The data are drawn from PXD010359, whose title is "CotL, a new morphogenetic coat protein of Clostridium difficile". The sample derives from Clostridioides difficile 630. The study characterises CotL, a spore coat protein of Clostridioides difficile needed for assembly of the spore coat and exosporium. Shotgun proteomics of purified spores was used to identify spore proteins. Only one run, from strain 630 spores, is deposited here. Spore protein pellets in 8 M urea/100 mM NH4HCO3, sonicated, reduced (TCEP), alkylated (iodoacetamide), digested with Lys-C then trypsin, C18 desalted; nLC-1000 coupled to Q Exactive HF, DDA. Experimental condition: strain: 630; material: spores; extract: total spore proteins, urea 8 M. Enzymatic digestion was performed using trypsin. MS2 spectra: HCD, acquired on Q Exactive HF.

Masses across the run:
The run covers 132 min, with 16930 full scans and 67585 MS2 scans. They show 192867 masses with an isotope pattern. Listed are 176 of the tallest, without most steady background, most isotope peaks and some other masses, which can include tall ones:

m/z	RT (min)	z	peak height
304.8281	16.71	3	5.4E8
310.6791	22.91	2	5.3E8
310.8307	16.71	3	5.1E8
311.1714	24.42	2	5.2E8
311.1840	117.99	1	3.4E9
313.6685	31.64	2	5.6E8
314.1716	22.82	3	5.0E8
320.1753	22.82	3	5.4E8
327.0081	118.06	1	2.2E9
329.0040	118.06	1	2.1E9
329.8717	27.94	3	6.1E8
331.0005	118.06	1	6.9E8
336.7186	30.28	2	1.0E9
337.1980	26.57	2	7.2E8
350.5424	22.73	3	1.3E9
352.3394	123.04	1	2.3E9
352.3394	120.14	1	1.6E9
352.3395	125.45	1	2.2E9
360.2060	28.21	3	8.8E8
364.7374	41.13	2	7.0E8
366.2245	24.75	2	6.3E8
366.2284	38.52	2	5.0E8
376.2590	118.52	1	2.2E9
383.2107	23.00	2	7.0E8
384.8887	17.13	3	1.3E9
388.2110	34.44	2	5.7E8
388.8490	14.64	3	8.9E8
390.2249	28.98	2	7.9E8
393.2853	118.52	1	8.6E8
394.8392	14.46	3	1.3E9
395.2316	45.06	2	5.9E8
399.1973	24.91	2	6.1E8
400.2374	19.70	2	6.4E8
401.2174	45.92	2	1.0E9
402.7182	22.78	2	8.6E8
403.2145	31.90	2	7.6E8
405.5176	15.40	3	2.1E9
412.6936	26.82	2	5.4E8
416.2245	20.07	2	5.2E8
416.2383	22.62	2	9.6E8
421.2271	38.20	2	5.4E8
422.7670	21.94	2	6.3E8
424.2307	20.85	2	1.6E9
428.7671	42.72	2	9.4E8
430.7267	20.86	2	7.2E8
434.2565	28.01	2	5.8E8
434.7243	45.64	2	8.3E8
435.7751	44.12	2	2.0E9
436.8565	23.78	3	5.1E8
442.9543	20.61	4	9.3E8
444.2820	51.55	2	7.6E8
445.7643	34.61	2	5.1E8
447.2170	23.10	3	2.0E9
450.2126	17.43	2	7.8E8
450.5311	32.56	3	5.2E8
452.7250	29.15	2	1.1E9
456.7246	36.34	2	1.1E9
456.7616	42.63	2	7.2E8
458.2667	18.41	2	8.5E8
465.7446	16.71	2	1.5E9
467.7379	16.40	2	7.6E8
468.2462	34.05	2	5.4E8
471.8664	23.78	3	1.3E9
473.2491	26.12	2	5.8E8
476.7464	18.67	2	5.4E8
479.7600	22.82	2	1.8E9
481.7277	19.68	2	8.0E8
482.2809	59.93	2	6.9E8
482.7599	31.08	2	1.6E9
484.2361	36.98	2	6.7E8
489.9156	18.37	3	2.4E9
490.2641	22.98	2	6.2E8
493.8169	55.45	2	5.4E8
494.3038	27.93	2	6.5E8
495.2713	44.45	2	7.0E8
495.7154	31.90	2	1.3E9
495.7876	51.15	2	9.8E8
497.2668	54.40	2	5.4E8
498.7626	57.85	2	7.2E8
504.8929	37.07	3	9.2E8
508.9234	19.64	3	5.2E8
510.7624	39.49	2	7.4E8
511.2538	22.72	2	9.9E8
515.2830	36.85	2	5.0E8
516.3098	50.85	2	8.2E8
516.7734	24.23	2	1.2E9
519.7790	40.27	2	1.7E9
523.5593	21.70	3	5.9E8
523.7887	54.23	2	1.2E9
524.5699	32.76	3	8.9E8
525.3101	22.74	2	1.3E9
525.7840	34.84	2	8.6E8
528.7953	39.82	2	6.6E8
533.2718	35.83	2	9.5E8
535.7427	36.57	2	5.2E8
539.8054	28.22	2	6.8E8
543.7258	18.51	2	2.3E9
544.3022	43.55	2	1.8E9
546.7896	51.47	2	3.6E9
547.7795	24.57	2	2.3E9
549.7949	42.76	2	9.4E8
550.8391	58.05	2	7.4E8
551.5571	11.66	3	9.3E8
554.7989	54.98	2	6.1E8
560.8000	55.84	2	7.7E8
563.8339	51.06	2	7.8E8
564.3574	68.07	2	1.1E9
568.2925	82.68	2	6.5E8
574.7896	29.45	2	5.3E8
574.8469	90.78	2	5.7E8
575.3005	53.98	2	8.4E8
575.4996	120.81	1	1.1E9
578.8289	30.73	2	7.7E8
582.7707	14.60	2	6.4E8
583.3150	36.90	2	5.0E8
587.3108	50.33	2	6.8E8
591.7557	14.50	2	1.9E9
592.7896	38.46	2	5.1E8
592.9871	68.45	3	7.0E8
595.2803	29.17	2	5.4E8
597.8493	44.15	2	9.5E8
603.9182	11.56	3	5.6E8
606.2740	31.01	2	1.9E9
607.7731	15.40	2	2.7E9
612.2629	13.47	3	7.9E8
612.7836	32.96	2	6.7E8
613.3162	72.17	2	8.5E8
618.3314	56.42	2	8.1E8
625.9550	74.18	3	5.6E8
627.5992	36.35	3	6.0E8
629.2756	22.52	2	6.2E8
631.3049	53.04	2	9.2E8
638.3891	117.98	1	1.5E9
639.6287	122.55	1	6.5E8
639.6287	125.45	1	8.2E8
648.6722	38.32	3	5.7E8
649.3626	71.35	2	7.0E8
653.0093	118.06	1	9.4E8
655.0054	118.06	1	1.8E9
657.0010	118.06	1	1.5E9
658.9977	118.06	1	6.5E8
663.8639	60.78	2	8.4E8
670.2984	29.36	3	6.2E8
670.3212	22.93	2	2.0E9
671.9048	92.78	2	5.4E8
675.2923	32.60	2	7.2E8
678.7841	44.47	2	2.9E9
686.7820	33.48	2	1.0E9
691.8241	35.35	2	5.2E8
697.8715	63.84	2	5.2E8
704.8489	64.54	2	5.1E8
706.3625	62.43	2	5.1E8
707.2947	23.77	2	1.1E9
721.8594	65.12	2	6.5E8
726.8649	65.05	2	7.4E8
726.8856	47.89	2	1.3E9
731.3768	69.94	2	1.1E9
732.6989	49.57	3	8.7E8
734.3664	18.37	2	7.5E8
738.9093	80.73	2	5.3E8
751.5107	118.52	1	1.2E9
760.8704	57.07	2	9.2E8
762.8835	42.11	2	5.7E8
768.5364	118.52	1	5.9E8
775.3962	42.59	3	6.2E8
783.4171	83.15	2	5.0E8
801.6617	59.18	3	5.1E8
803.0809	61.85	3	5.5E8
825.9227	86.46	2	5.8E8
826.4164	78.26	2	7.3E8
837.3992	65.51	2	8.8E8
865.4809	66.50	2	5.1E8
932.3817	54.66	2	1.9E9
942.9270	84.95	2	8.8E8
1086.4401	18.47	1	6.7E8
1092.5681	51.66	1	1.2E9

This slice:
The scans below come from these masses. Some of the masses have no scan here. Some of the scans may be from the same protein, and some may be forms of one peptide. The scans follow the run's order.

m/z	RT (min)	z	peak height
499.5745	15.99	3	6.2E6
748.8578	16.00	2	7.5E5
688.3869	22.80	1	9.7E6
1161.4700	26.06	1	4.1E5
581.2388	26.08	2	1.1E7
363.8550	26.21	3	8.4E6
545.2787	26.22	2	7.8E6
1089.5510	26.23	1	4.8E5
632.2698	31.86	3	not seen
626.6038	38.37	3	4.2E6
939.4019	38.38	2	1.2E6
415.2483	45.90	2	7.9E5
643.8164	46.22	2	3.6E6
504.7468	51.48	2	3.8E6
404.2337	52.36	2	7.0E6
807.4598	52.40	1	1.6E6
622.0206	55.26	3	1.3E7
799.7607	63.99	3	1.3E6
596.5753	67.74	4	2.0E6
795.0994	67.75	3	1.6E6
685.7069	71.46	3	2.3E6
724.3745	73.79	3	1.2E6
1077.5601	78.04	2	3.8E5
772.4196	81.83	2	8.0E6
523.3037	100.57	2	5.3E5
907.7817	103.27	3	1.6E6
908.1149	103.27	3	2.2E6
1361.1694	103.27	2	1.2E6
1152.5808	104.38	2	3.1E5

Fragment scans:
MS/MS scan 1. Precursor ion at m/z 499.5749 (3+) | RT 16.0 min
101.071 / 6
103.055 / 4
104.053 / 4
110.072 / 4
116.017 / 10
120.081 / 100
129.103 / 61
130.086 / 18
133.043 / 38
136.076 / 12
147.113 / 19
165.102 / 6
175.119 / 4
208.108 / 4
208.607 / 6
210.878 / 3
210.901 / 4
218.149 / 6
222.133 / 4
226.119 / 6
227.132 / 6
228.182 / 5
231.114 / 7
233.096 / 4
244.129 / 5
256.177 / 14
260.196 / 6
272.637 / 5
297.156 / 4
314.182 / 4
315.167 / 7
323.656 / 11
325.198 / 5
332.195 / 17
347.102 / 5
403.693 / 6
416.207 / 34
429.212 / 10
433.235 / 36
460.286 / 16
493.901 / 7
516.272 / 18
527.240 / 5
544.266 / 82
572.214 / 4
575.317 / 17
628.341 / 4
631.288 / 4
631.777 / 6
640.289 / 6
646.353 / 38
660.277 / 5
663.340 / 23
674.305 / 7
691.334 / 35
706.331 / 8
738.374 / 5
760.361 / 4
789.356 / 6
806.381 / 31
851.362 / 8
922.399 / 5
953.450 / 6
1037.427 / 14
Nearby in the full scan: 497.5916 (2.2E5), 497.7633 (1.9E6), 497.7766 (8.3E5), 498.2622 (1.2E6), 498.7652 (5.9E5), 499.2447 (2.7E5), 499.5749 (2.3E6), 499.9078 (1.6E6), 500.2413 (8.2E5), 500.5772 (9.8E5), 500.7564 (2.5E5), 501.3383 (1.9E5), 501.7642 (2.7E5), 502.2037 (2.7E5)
What each peak is: y1 at 147.11, y2 at 218.15, y3 at 332.20, y4 at 460.29, y5 at 575.32, y6 at 646.35, y7 at 806.38, y7^2 at 403.69, y8 at 953.45, b2 at 256.18, b3 at 416.21, b3^2 at 208.61, b4 at 544.27, b4^2 at 272.64, b5 at 691.33, b6 at 851.36, b7 at 922.40, b8 at 1037.43, b10^2 at 640.29, y1-H2O at 129.10, y1-NH3 at 130.09, y3-H2O at 314.18, y3-NH3 at 315.17, y4-NH3^2 at 222.13, y6-H2O at 628.34, y7-NH3 at 789.36, b2-NH3^2 at 120.08, b4-NH3 at 527.24, b5-NH3 at 674.31, b10-H2O^2 at 631.29, b10-NH3^2 at 631.78, a2 at 228.18, a4 at 516.27, a5 at 663.34, p-NH3^3 at 493.90, int(DK) at 244.13, int(C[Carbamidomethyl]AD) at 347.10, int(ADKN) at 429.21, imm Q at 101.07, imm C(cam) at 133.04
Suggested sequence: RVC[Carbamidomethyl]QFC[Carbamidomethyl]ADKNAK, probability 99%
From: Small ribosomal subunit protein bS18 (rpsR, Q181R4)

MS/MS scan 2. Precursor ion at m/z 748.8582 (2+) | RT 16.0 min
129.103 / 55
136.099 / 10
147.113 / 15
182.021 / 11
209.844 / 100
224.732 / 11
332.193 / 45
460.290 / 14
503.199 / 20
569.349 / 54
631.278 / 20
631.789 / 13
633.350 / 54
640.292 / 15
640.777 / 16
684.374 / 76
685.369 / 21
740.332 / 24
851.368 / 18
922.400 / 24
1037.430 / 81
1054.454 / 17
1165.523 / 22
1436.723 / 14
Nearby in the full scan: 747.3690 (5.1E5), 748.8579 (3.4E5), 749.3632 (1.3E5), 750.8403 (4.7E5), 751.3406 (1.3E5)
Same neutral mass as scan 1, in a different charge state and at about the same time. Shared peaks include that scan's b6, b7, b8, b10^2, y1, y3 and y4.
What each peak is: y1 at 147.11, y3 at 332.19, y4 at 460.29, b6 at 851.37, b7 at 922.40, b8 at 1037.43, b9 at 1165.52, b10^2 at 640.29, y1-H2O at 129.10, b10-H2O^2 at 631.28
Suggested sequence: RVC[Carbamidomethyl]QFC[Carbamidomethyl]ADKNAK, probability 99%
From: Small ribosomal subunit protein bS18 (rpsR, Q181R4)

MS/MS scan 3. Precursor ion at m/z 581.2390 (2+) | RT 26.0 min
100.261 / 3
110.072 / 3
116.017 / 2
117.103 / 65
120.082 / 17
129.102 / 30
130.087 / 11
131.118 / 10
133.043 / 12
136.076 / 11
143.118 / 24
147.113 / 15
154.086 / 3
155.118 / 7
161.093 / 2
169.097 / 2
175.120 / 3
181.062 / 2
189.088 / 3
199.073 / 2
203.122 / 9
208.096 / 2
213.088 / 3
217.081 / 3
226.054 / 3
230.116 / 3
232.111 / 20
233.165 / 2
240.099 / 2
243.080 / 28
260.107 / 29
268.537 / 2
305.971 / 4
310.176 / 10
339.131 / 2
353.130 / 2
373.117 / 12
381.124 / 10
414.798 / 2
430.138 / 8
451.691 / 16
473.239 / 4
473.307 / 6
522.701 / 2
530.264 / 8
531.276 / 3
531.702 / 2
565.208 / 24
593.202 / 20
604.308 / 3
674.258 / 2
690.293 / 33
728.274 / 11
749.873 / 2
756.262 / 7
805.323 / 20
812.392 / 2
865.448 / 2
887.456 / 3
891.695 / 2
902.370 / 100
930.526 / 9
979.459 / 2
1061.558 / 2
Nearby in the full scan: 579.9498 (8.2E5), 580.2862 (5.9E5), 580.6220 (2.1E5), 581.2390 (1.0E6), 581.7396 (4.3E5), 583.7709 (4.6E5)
What each peak is: y1 at 147.11, y2 at 310.18, y3 at 473.24, y4 at 530.26, y5 at 690.29, y6 at 805.32, y7 at 902.37, y7^2 at 451.69, y8^2 at 531.70, b2 at 260.11, y1-H2O at 129.10, y1-NH3 at 130.09, y8-H2O^2 at 522.70, a2 at 232.11, int(PD) at 213.09, int(C[Carbamidomethyl]PD) at 373.12, int(C[Carbamidomethyl]GY) at 381.12, int(PDC[Carbamidomethyl]G) at 430.14, int(PDC[Carbamidomethyl]GY) at 593.20, int(PDC[Carbamidomethyl]GYY) at 756.26, imm C(cam) at 133.04, imm Y at 136.08
Suggested sequence: VC[Carbamidomethyl]PDC[Carbamidomethyl]GYYK, probability 99%
From: Large ribosomal subunit protein bL32 (rpmF, Q18B38)

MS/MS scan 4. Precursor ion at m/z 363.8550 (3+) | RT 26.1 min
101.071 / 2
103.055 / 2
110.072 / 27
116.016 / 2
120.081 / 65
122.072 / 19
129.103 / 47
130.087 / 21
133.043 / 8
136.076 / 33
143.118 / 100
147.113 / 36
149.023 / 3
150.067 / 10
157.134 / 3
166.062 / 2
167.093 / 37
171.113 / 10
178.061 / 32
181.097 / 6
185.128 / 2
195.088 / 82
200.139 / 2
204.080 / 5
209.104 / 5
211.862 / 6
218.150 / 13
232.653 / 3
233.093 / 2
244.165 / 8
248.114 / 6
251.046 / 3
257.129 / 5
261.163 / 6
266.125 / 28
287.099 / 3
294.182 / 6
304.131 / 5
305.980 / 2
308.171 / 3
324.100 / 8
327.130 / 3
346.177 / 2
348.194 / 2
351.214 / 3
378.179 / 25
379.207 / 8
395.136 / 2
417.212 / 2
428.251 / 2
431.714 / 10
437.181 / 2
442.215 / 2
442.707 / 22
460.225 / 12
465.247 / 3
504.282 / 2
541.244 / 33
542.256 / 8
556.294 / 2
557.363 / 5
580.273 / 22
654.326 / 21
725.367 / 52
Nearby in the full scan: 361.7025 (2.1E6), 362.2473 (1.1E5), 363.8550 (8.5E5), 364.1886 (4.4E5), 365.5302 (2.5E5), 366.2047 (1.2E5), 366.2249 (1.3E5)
What each peak is: y1 at 147.11, y2 at 218.15, y3 at 378.18, y4 at 541.24, y5 at 654.33, y6 at 725.37, y7^2 at 431.71, y8^2 at 460.23, b2 at 171.11, y1-H2O at 129.10, y1-NH3 at 130.09, a2 at 143.12, a3 at 200.14, int(AI-CO) at 157.13, int(GH-CO) at 167.09, int(AI) at 185.13, int(GH) at 195.09, int(HA) at 209.10, int(GHA) at 266.13, int(LGH) at 308.17, int(YC[Carbamidomethyl]) at 324.10, int(AIY) at 348.19, int(LGHA) at 379.21, int(YC[Carbamidomethyl]A) at 395.14, imm H at 110.07, imm C(cam) at 133.04, imm Y at 136.08
Suggested sequence: GLGHAIYC[Carbamidomethyl]AK, probability 99%
From: UTP--glucose-1-phosphate uridylyltransferase (gtaB, Q183E9)

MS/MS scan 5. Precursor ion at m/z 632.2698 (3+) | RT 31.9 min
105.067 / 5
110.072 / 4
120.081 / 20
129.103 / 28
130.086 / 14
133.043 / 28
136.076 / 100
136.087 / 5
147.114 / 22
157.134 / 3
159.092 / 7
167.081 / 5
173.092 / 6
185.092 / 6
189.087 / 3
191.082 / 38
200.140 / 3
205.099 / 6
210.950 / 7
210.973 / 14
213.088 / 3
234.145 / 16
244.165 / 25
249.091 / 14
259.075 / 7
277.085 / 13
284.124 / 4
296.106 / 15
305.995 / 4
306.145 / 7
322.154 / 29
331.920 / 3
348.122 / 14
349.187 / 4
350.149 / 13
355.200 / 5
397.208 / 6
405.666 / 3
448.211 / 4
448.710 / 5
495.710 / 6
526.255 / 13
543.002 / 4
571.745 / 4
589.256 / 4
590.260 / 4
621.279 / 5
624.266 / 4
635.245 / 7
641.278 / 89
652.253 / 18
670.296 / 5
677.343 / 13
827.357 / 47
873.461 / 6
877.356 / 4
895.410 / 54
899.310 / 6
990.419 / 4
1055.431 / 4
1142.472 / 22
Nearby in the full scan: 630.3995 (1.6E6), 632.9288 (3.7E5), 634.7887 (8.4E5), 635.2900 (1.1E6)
What each peak is: y1 at 147.11, y2 at 244.17, y5 at 670.30, y7 at 895.41, y7^2 at 448.21, y8 at 1055.43, y9 at 1142.47, y9^2 at 571.75, y10^2 at 621.28, b2 at 277.09, b3 at 348.12, y1-H2O at 129.10, y1-NH3 at 130.09, y3-H2O at 355.20, b2-CH4SO at 213.09, b2-H2O at 259.08, b3-CH4SO at 284.12, b6-H2O at 635.25, a2 at 249.09, int(TGF) at 306.15, int(PQC[Carbamidomethyl]HE) at 652.25, imm H at 110.07, imm F at 120.08, imm C(cam) at 133.04, y7^2 isotope at 448.71
Suggested sequence: M[Oxidation]EATGFVSC[Carbamidomethyl]PQC[Carbamidomethyl]HEPK with an M+1 precursor, probability 99%
From: Large ribosomal subunit protein bL32 (rpmF, Q18B38)

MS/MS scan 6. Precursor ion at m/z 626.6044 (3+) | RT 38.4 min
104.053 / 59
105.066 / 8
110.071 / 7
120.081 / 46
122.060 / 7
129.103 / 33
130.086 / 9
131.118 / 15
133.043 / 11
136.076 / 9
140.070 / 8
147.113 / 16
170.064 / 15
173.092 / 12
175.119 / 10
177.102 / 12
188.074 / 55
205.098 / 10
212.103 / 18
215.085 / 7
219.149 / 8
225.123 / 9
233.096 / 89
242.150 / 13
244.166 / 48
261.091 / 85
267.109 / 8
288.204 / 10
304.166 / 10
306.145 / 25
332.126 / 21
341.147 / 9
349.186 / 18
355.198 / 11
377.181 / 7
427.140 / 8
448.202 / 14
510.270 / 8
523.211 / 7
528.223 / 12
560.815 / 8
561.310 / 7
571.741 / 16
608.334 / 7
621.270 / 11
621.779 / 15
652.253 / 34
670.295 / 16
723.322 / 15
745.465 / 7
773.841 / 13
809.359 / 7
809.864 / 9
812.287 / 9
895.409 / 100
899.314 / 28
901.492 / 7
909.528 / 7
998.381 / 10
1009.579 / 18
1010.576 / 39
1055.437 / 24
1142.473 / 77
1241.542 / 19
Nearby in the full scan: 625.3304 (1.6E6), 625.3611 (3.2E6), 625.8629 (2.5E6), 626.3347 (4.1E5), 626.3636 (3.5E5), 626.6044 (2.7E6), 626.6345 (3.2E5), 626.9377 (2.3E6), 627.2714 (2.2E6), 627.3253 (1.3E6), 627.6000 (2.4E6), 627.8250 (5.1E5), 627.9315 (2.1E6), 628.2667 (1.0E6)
What each peak is: y1 at 147.11, y2 at 244.17, y4 at 510.27, y5 at 670.30, y7 at 895.41, y7^2 at 448.20, y8 at 1055.44, y8^2 at 528.22, y9 at 1142.47, y9^2 at 571.74, y10 at 1241.54, y10^2 at 621.27, y12^2 at 723.32, y13^2 at 773.84, y14^2 at 809.36, b2 at 261.09, b3 at 332.13, y1-H2O at 129.10, y1-NH3 at 130.09, y3-H2O at 355.20, a2 at 233.10, int(AT) at 173.09, int(GF-CO) at 177.10, int(GF) at 205.10, int(HE) at 267.11, int(GFV) at 304.17, int(TGF) at 306.15, int(ATGF) at 377.18, int(C[Carbamidomethyl]HE) at 427.14, int(PQC[Carbamidomethyl]H) at 523.21, int(PQC[Carbamidomethyl]HE) at 652.25, imm M at 104.05, imm H at 110.07, imm F at 120.08, imm C(cam) at 133.04, y14^2 isotope at 809.86
Suggested sequence: MEATGFVSC[Carbamidomethyl]PQC[Carbamidomethyl]HEPK, probability 99%
From: Large ribosomal subunit protein bL32 (rpmF, Q18B38)

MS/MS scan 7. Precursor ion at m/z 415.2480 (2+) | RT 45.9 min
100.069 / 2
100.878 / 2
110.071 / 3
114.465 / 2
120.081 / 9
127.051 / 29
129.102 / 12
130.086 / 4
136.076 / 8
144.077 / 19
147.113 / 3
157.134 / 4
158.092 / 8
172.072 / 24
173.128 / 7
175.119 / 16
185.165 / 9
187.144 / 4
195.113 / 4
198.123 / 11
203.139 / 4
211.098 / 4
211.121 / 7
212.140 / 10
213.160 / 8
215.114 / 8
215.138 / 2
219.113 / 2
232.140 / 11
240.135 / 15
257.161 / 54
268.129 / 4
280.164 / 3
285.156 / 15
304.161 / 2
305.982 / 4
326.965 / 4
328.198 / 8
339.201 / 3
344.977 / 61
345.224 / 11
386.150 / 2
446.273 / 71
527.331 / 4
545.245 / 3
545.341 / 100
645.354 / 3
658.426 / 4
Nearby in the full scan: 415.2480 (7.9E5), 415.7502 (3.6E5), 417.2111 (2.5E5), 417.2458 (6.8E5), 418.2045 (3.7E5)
What each peak is: nothing assigned
Suggested sequence: unassigned

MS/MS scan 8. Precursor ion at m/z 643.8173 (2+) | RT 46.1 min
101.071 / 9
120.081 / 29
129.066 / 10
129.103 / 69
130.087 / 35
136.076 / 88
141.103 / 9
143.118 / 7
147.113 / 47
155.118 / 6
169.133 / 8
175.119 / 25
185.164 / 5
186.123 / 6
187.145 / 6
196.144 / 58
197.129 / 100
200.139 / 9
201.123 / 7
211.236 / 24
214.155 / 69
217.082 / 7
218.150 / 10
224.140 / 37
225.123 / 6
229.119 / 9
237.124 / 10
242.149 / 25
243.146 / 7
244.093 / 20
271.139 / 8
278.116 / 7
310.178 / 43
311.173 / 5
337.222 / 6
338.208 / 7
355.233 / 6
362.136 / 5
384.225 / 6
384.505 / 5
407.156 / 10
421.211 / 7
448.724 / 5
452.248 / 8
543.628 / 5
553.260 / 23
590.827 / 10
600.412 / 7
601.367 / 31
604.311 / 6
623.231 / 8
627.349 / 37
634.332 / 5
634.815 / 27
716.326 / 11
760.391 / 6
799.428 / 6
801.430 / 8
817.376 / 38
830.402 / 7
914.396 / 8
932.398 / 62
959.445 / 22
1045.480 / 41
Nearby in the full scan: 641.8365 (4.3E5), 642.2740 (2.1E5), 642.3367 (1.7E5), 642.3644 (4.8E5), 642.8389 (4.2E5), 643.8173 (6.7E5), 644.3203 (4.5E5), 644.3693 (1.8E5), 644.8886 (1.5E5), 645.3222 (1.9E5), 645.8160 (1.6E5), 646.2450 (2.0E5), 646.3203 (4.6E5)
What each peak is: y1 at 147.11, y2 at 310.18, y4 at 553.26, y5 at 716.33, y6 at 817.38, y7 at 932.40, y8 at 1045.48, b2 at 242.15, b3 at 355.23, y1-H2O at 129.10, y1-NH3 at 130.09, y3-H2O at 421.21, y7-H2O at 914.40, b2-H2O at 224.14, b2-NH3 at 225.12, b3-H2O at 337.22, b3-NH3 at 338.21, b4-H2O at 452.25, b7-H2O at 830.40, b8-H2O at 959.45, a1 at 101.07, a2 at 214.16, p-H2O^2 at 634.82, int(ID-CO) at 201.12, int(DT) at 217.08, int(ID) at 229.12, int(NE) at 244.09, int(YNE) at 407.16, imm Y at 136.08
Suggested sequence: QLIDTYNEYK, probability 99%
From: UTP--glucose-1-phosphate uridylyltransferase (gtaB, Q183E9)

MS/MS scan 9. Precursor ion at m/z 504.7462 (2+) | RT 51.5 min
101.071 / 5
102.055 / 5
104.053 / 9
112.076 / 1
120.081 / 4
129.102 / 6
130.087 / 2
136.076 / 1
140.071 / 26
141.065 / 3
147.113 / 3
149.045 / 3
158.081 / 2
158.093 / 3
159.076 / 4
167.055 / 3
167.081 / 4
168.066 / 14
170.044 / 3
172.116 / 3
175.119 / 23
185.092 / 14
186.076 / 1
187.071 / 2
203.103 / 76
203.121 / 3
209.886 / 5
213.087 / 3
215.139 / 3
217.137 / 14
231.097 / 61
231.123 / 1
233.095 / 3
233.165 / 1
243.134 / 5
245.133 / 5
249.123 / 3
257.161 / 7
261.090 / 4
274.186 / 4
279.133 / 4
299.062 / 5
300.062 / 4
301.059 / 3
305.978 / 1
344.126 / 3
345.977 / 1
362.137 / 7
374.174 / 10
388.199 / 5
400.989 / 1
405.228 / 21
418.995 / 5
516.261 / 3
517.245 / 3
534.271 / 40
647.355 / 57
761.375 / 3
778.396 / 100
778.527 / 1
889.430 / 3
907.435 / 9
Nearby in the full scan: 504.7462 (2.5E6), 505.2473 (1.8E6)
What each peak is: y1 at 175.12, y2 at 274.19, y3 at 405.23, y4 at 534.27, y5 at 647.36, y6 at 778.40, y7 at 907.44, b2 at 231.10, b3 at 362.14, y1-NH3 at 158.09, y2-NH3 at 257.16, y3-NH3 at 388.20, y4-H2O at 516.26, y4-NH3 at 517.25, y6-NH3 at 761.38, y7-H2O at 889.43, b2-H2O at 213.09, b3-H2O at 344.13, a2 at 203.10, int(LE-CO) at 215.14, int(ML-CO) at 217.14, int(EM-CO) at 233.10, int(LE) at 243.13, int(ML) at 245.13, int(EM) at 261.09, int(EML) at 374.17, imm E at 102.06, imm M at 104.05
Suggested sequence: TEMLEMVR, probability 99%
From: UTP--glucose-1-phosphate uridylyltransferase (gtaB, Q183E9)

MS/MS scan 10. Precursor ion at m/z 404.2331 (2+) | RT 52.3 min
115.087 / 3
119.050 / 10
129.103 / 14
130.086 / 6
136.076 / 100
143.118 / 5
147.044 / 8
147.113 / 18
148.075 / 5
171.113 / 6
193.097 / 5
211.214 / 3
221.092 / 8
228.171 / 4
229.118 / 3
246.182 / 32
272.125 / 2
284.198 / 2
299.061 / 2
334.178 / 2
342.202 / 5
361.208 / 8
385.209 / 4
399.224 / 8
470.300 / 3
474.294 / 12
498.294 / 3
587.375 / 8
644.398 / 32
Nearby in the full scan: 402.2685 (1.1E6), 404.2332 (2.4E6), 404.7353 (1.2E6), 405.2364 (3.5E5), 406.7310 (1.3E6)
What each peak is: y1 at 147.11, y2 at 246.18, y3 at 361.21, y4 at 474.29, y5 at 587.38, y6 at 644.40, b2 at 221.09, b3 at 334.18, y1-H2O at 129.10, y1-NH3 at 130.09, y2-H2O at 228.17, a2 at 193.10, int(GI-CO) at 143.12, int(GI) at 171.11, int(LD) at 229.12, int(GIL) at 284.20, int(ILD) at 342.20, int(GILD) at 399.22, imm Y at 136.08
Suggested sequence: YGILDVK, probability 99%
From: UTP--glucose-1-phosphate uridylyltransferase (gtaB, Q183E9)

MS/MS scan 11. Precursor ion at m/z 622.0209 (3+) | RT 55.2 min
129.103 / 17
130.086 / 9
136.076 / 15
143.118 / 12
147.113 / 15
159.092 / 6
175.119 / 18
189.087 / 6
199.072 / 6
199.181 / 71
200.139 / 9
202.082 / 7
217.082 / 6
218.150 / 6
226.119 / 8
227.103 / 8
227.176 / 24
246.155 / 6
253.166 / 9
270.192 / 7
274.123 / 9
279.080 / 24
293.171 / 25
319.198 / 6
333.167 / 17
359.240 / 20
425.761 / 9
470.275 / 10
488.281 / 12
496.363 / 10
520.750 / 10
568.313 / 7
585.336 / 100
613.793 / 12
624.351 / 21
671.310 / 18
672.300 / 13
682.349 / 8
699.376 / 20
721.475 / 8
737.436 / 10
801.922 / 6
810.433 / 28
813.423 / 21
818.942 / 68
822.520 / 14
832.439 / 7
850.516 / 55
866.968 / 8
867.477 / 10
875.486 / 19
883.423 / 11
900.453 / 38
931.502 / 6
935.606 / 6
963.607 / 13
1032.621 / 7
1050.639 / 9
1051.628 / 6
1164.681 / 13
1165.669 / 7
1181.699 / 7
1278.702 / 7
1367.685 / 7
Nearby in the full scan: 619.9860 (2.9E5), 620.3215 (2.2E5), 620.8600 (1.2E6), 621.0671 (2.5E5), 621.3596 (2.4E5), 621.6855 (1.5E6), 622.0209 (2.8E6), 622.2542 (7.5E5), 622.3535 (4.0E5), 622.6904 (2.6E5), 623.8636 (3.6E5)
What each peak is: nothing assigned
Suggested sequence: no confident match

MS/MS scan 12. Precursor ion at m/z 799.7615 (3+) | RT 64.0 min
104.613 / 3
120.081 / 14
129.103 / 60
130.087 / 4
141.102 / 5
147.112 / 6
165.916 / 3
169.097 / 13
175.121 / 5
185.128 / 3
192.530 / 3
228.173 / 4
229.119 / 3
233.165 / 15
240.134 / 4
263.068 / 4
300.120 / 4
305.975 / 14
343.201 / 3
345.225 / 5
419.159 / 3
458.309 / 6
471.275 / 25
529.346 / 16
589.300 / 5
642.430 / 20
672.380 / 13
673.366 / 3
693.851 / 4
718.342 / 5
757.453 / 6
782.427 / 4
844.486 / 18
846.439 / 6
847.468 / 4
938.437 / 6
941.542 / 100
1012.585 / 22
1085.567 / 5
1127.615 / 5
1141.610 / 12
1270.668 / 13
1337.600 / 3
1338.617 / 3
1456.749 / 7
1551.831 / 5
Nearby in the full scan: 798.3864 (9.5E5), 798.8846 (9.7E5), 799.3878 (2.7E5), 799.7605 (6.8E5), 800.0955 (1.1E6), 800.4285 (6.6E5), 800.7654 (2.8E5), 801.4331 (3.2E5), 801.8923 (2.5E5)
What each peak is: y1 at 175.12, y3 at 345.23, y4 at 458.31, y5 at 529.35, y6 at 642.43, y7 at 757.45, y8 at 844.49, y9 at 941.54, y9^2 at 471.28, y10 at 1012.59, y11 at 1141.61, y12 at 1270.67, y15 at 1551.83, y20^2 at 1085.57, b2 at 228.17, b3 at 343.20, b5 at 589.30, b6 at 718.34, b7 at 846.44, b10 at 1127.62, b13 at 1456.75, int(PA-CO) at 141.10, int(PA) at 169.10, int(AI) at 185.13, int(VE) at 229.12, int(DM[Oxidation]) at 263.07, int(PSD) at 300.12
Suggested sequence: VKDM[Oxidation]VEKPAIEEAPSDIAILGR, probability 98%
From: UTP--glucose-1-phosphate uridylyltransferase (gtaB, Q183E9)

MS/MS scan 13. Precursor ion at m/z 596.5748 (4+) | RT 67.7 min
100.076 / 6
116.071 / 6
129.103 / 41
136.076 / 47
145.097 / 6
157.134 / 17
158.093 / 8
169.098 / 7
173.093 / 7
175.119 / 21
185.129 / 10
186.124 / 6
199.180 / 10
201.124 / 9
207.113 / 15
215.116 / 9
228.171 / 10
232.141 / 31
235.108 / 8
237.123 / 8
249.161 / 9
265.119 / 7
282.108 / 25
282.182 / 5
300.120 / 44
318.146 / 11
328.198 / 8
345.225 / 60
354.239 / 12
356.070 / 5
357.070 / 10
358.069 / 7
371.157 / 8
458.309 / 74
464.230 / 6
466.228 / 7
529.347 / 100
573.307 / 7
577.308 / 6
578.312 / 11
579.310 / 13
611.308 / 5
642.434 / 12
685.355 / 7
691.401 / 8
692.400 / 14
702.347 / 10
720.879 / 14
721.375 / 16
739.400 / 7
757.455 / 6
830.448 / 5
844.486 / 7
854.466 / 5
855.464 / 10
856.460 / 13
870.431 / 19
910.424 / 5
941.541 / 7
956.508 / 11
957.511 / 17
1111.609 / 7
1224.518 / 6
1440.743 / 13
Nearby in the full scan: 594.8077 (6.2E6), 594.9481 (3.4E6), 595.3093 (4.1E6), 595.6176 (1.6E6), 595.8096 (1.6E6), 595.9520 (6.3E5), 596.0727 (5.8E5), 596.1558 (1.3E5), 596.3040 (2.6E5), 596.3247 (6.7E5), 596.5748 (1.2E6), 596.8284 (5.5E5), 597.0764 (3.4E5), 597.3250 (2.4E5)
What each peak is: y1 at 175.12, y2 at 232.14, y3 at 345.23, y4 at 458.31, y5 at 529.35, y6 at 642.43, y7 at 757.46, y8 at 844.49, y9 at 941.54, b2 at 228.17, b5 at 573.31, b6 at 702.35, b7 at 830.45, b12^2 at 685.36, b13 at 1440.74, b13^2 at 720.88, b16^2 at 870.43, y1-NH3 at 158.09, y2-NH3 at 215.12, y3-NH3 at 328.20, int(AI-CO) at 157.13, int(PA) at 169.10, int(AI) at 185.13, int(PSD-H2O) at 282.11, int(PAI) at 282.18, int(PSD) at 300.12, int(APSD) at 371.16, int(PAIEEA) at 611.31, b13^2 isotope at 721.38
Suggested sequence: VKDMVEKPAIEEAPSDIAILGR with an M+2 precursor, probability 98%
From: UTP--glucose-1-phosphate uridylyltransferase (gtaB, Q183E9)

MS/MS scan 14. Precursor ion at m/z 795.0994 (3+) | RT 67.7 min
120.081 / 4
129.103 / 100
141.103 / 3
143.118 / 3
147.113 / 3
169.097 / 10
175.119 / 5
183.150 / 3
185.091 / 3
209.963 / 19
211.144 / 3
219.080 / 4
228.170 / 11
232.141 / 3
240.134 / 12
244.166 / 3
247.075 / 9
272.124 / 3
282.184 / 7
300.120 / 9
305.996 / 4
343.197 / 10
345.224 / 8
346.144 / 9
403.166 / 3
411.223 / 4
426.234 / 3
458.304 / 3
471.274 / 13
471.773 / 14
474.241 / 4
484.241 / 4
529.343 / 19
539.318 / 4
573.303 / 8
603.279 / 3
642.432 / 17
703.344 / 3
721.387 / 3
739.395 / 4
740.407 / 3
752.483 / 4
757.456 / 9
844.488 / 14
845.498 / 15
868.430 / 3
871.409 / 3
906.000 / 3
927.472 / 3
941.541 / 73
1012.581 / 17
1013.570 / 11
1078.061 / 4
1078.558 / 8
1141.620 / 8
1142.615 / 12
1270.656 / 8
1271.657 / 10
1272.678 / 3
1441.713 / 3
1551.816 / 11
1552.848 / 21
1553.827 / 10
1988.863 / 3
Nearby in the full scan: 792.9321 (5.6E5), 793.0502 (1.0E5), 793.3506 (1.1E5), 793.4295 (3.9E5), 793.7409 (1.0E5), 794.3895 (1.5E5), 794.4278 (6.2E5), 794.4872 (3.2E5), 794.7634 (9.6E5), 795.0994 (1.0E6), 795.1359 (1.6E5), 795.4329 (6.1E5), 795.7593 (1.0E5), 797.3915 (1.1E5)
What each peak is: y1 at 175.12, y2 at 232.14, y3 at 345.22, y4 at 458.30, y5 at 529.34, y6 at 642.43, y7 at 757.46, y8 at 844.49, y9 at 941.54, y9^2 at 471.27, y10 at 1012.58, y11 at 1141.62, y12 at 1270.66, y15 at 1551.82, b2 at 228.17, b3 at 343.20, b4 at 474.24, b5 at 573.30, b2-NH3 at 211.14, int(PAI) at 282.18, int(PSD) at 300.12, int(DMV) at 346.14, int(PAIE) at 411.22, int(EKPA) at 426.23, int(PSDIA) at 484.24, y9^2 isotope at 471.77, y8 isotope at 845.50, y11 isotope at 1142.62, y12 isotope at 1271.66
Suggested sequence: VKDMVEKPAIEEAPSDIAILGR with an M+2 precursor, probability 99%
From: UTP--glucose-1-phosphate uridylyltransferase (gtaB, Q183E9)

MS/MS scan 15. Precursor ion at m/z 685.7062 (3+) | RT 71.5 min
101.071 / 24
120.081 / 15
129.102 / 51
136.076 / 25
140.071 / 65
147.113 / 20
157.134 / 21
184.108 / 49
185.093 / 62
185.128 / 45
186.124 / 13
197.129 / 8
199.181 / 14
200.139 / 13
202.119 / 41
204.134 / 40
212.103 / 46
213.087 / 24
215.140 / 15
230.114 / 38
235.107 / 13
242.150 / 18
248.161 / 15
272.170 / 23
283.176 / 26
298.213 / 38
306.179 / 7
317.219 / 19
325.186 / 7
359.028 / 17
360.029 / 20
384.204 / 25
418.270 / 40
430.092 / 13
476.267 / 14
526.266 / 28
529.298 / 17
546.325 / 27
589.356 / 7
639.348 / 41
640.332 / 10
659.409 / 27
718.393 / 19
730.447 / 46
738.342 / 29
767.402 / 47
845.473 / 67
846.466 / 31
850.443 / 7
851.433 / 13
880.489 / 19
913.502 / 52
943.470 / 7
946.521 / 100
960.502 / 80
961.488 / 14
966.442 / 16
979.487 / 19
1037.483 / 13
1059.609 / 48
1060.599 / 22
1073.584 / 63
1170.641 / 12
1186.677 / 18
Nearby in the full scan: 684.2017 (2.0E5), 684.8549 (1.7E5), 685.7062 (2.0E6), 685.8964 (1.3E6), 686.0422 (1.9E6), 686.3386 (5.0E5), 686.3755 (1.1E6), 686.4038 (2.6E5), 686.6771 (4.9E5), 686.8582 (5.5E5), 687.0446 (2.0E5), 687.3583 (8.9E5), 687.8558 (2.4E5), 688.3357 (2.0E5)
What each peak is: y1 at 147.11, y2 at 204.13, y3 at 317.22, y4 at 418.27, y5 at 546.33, y6 at 659.41, y7 at 730.45, y8 at 845.47, y9 at 946.52, y10 at 1059.61, y18^2 at 913.50, b2 at 230.11, y1-H2O at 129.10, y2-H2O at 186.12, y5-NH3 at 529.30, y11-NH3 at 1170.64, b2-H2O at 212.10, b2-NH3 at 213.09, b8-NH3 at 738.34, b9-H2O at 850.44, b9-NH3 at 851.43, b10-NH3 at 979.49, a1 at 101.07, a2 at 202.12, int(AL-CO) at 157.13, int(AL) at 185.13, int(LT-H2O) at 197.13, int(LT) at 215.14, int(IQ) at 242.15, int(PGK) at 283.18, int(PGKGGE) at 526.27
Suggested sequence: QTPGKGGEIQLTDALQTLGK, probability 99%
From: UTP--glucose-1-phosphate uridylyltransferase (gtaB, Q183E9)

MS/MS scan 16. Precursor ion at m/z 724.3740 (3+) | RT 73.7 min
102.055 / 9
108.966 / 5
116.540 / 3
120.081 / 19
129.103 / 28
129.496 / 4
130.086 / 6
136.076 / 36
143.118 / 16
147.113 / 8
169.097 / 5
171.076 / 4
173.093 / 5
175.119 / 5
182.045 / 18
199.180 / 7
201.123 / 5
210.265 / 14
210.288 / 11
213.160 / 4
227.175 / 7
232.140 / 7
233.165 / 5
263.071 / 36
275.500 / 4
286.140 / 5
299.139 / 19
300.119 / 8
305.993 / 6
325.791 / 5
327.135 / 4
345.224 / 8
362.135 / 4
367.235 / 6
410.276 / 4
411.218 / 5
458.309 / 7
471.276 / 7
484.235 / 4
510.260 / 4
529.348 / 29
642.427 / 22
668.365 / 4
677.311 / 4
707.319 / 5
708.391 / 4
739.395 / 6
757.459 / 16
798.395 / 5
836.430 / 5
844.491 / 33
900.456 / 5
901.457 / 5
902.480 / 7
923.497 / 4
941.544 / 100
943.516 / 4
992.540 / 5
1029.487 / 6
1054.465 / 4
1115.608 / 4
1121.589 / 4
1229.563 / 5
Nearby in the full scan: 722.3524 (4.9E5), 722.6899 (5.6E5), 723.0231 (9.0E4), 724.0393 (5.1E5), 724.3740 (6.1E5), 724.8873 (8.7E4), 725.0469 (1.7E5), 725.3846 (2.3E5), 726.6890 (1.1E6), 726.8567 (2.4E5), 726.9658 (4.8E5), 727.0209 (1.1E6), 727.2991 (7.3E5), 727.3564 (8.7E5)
What each peak is: y1 at 175.12, y2 at 232.14, y3 at 345.22, y4 at 458.31, y5 at 529.35, y6 at 642.43, y7 at 757.46, y8 at 844.49, y9 at 941.54, y9^2 at 471.28, b2 at 263.07, b3 at 362.14, b8 at 900.46, b9 at 1029.49, b11 at 1229.56, b13^2 at 707.32, int(PA) at 169.10, int(IL-CO) at 199.18, int(IL) at 227.18, int(PSD) at 300.12, int(KPAI) at 410.28, imm E at 102.06, b8 isotope at 901.46
Suggested sequence: DM[Oxidation]VEKPAIEEAPSDIAILGR with an M+1 precursor, probability 99%
From: UTP--glucose-1-phosphate uridylyltransferase (gtaB, Q183E9)

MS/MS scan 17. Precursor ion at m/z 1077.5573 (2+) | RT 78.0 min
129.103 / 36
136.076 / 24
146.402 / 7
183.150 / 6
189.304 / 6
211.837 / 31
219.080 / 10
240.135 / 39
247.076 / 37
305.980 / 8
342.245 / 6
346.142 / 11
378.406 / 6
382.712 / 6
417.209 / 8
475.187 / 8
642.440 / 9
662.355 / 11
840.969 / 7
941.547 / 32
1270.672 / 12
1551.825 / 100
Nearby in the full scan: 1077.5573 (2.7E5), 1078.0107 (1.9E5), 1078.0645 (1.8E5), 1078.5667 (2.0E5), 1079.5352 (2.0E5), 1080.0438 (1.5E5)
Compared with scan 12, the neutral mass is about 243.16 Da lighter. Shared peaks include scan 12's y6, y9 and y12. Moved by the same mass: scan 12's b5 to 346.14 (b3 here), b6 to 475.19 (b4 here).
What each peak is: y6 at 642.44, y9 at 941.55, y12 at 1270.67, b2 at 247.08, b3 at 346.14, b4 at 475.19, a2 at 219.08
Suggested sequence: DMVEKPAIEEAPSDIAILGR, probability 90%
From: UTP--glucose-1-phosphate uridylyltransferase (gtaB, Q183E9)

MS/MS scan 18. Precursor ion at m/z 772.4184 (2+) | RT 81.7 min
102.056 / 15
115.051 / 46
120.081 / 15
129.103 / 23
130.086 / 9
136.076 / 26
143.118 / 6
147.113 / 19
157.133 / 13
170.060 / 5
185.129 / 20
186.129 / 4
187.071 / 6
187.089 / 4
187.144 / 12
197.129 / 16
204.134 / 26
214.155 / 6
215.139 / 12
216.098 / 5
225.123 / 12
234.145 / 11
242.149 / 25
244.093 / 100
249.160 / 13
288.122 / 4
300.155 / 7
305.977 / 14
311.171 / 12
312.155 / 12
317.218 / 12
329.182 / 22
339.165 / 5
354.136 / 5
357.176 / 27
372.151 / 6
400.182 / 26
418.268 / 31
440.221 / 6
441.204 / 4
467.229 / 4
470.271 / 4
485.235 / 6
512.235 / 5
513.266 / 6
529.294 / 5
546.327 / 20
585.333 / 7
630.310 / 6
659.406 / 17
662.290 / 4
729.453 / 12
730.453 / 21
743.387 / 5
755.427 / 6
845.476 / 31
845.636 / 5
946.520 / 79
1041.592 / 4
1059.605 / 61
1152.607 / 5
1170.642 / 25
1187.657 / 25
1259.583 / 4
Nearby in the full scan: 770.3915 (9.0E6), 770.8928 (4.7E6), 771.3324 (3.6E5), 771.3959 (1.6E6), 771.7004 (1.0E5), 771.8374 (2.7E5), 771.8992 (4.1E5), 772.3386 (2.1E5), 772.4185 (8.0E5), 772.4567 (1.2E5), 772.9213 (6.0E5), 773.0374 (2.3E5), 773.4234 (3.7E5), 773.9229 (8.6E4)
Compared with scan 15, this peptide measures about 511.27 Da lighter. Shared peaks include that scan's y3, y4, y5, y6, y7, y8, y9 and y10.
What each peak is: y1 at 147.11, y2 at 204.13, y3 at 317.22, y4 at 418.27, y5 at 546.33, y6 at 659.41, y7 at 730.45, y8 at 845.48, y9 at 946.52, y10 at 1059.61, y11 at 1187.66, b2 at 115.05, b3 at 244.09, b4 at 357.18, b5 at 485.24, y1-H2O at 129.10, y1-NH3 at 130.09, y5-NH3 at 529.29, y10-H2O at 1041.59, y11-NH3 at 1170.64, y11-H2O^2 at 585.33, b4-H2O at 339.17, b5-H2O at 467.23, a3 at 216.10, a4 at 329.18, int(AL-CO) at 157.13, int(AL) at 185.13, int(GE) at 187.07, int(LT-CO) at 187.14, int(LT-H2O) at 197.13, int(IQ-CO) at 214.16, int(LT) at 215.14, int(IQ) at 242.15, int(GEI) at 300.16, imm E at 102.06
Suggested sequence: GGEIQLTDALQTLGK, probability 99%
From: UTP--glucose-1-phosphate uridylyltransferase (gtaB, Q183E9)

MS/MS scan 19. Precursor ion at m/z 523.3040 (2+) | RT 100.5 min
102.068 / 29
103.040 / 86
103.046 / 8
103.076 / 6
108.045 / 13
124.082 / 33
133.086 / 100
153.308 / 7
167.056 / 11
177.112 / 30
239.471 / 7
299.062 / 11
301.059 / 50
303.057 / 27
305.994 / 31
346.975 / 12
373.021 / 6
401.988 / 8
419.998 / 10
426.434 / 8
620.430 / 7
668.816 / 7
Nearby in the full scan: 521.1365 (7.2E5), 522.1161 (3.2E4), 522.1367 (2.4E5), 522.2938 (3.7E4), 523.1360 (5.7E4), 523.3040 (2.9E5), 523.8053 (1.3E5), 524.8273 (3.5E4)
What each peak is: nothing assigned
Suggested sequence: unidentified

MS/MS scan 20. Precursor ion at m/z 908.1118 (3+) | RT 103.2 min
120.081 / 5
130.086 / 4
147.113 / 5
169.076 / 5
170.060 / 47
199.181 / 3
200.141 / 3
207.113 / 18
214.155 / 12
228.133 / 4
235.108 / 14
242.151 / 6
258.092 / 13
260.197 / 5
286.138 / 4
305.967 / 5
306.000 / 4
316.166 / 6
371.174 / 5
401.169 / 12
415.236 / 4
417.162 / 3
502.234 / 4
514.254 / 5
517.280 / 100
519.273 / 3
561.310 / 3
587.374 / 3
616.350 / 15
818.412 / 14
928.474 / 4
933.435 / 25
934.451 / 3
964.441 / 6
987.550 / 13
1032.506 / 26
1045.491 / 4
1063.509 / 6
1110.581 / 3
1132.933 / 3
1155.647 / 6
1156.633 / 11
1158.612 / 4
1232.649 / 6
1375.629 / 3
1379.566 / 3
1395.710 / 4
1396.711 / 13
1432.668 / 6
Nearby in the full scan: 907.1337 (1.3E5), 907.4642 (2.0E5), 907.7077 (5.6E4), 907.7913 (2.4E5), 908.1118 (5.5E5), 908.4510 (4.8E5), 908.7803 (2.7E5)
What each peak is: y1 at 147.11, y2 at 260.20, y4 at 517.28, y5 at 616.35, y7 at 818.41, y8 at 933.44, y9 at 1032.51, y13 at 1432.67, b2 at 235.11, b9 at 964.44, b10 at 1063.51, y1-NH3 at 130.09, b5-H2O at 502.23, b10-H2O at 1045.49, a2 at 207.11, int(PC[Carbamidomethyl]) at 258.09, int(IGD) at 286.14, int(PFA) at 316.17, int(PC[Carbamidomethyl]L) at 371.17, int(LGDD) at 401.17, int(PFAV) at 415.24, int(VDSD) at 417.16, imm F at 120.08
Suggested sequence: SFIGDEPFAVLLGDDIVDSDVPC[Carbamidomethyl]LK with an M+1 precursor, probability 99%
From: UTP--glucose-1-phosphate uridylyltransferase (gtaB, Q183E9)

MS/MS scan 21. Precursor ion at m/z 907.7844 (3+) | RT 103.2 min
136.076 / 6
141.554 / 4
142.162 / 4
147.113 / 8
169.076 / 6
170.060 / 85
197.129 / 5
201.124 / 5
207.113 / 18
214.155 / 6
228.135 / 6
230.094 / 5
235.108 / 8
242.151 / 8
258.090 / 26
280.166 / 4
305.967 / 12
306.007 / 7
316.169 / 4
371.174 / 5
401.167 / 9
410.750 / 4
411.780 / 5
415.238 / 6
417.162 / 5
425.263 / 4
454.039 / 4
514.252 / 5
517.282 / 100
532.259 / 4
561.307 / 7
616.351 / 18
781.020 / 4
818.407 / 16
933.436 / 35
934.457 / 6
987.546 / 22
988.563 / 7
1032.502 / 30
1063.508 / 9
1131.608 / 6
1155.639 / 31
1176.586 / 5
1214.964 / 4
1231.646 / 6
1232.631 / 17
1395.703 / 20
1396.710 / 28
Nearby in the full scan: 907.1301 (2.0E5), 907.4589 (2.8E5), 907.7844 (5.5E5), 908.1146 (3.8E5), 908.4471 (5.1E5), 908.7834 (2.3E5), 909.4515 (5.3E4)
What each peak is: y1 at 147.11, y4 at 517.28, y5 at 616.35, y7 at 818.41, y8 at 933.44, y9 at 1032.50, b2 at 235.11, b10 at 1063.51, b11 at 1176.59, a2 at 207.11, int(PFA) at 316.17, int(PC[Carbamidomethyl]L) at 371.17, int(LGDD) at 401.17, int(VDSD) at 417.16
Suggested sequence: SFIGDEPFAVLLGDDIVDSDVPC[Carbamidomethyl]LK, probability 90%
From: UTP--glucose-1-phosphate uridylyltransferase (gtaB, Q183E9)

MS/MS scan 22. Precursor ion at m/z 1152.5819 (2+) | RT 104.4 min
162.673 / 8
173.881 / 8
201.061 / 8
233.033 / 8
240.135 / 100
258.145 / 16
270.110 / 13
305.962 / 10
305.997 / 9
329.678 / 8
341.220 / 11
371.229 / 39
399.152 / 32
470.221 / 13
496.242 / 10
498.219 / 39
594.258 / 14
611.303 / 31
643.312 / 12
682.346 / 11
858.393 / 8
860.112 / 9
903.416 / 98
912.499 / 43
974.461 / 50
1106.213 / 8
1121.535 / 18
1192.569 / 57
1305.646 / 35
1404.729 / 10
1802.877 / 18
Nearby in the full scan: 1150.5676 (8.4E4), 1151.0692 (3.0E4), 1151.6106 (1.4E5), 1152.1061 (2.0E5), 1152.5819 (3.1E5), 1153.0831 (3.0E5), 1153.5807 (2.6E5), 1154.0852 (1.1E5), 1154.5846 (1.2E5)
What each peak is: nothing assigned
Suggested sequence: not identified

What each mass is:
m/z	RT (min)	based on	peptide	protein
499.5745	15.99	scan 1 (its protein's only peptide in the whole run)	RVC[Carbamidomethyl]QFC[Carbamidomethyl]ADKNAK	rpsR (rests on one peptide)
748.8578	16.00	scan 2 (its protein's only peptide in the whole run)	RVC[Carbamidomethyl]QFC[Carbamidomethyl]ADKNAK	rpsR (rests on one peptide)
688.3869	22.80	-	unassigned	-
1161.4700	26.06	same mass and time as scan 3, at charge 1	VC[Carbamidomethyl]PDC[Carbamidomethyl]GYYK	rpmF
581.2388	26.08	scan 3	VC[Carbamidomethyl]PDC[Carbamidomethyl]GYYK	rpmF
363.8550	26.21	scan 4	GLGHAIYC[Carbamidomethyl]AK	gtaB
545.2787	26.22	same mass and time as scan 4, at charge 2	GLGHAIYC[Carbamidomethyl]AK	gtaB
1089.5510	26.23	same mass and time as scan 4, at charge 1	GLGHAIYC[Carbamidomethyl]AK	gtaB
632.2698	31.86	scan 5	M[Oxidation]EATGFVSC[Carbamidomethyl]PQC[Carbamidomethyl]HEPK with an M+1 precursor	rpmF
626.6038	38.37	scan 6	MEATGFVSC[Carbamidomethyl]PQC[Carbamidomethyl]HEPK	rpmF
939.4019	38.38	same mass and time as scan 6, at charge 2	MEATGFVSC[Carbamidomethyl]PQC[Carbamidomethyl]HEPK	rpmF
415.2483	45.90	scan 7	unassigned	-
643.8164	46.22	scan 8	QLIDTYNEYK	gtaB
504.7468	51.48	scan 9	TEMLEMVR	gtaB
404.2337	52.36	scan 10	YGILDVK	gtaB
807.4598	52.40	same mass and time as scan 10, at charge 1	YGILDVK	gtaB
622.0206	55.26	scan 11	unassigned	-
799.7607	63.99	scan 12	VKDM[Oxidation]VEKPAIEEAPSDIAILGR	gtaB
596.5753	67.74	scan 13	VKDMVEKPAIEEAPSDIAILGR with an M+2 precursor	gtaB
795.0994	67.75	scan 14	VKDMVEKPAIEEAPSDIAILGR with an M+2 precursor	gtaB
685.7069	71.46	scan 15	QTPGKGGEIQLTDALQTLGK	gtaB
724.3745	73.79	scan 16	DM[Oxidation]VEKPAIEEAPSDIAILGR with an M+1 precursor	gtaB
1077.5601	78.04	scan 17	DMVEKPAIEEAPSDIAILGR	gtaB
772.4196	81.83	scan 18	GGEIQLTDALQTLGK	gtaB
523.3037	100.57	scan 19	unassigned	-
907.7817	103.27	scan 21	SFIGDEPFAVLLGDDIVDSDVPC[Carbamidomethyl]LK	gtaB
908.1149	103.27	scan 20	SFIGDEPFAVLLGDDIVDSDVPC[Carbamidomethyl]LK with an M+1 precursor	gtaB
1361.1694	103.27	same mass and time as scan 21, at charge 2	SFIGDEPFAVLLGDDIVDSDVPC[Carbamidomethyl]LK	gtaB
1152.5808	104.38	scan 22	unassigned	-

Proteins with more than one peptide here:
- Scans 3, 5 and 6: 2 peptides of Large ribosomal subunit protein bL32 (rpmF, Q18B38). These scans cover residues 23-38 and 43-51 of its 58 residues.
- Scans 4, 8, 9, 10, 12, 13, 14, 15, 16, 17, 18, 20 and 21: 9 peptides of UTP--glucose-1-phosphate uridylyltransferase (gtaB, Q183E9). These scans cover residues 85-92, 110-154, 171-177, 186-207 and 221-240 of its 291 residues.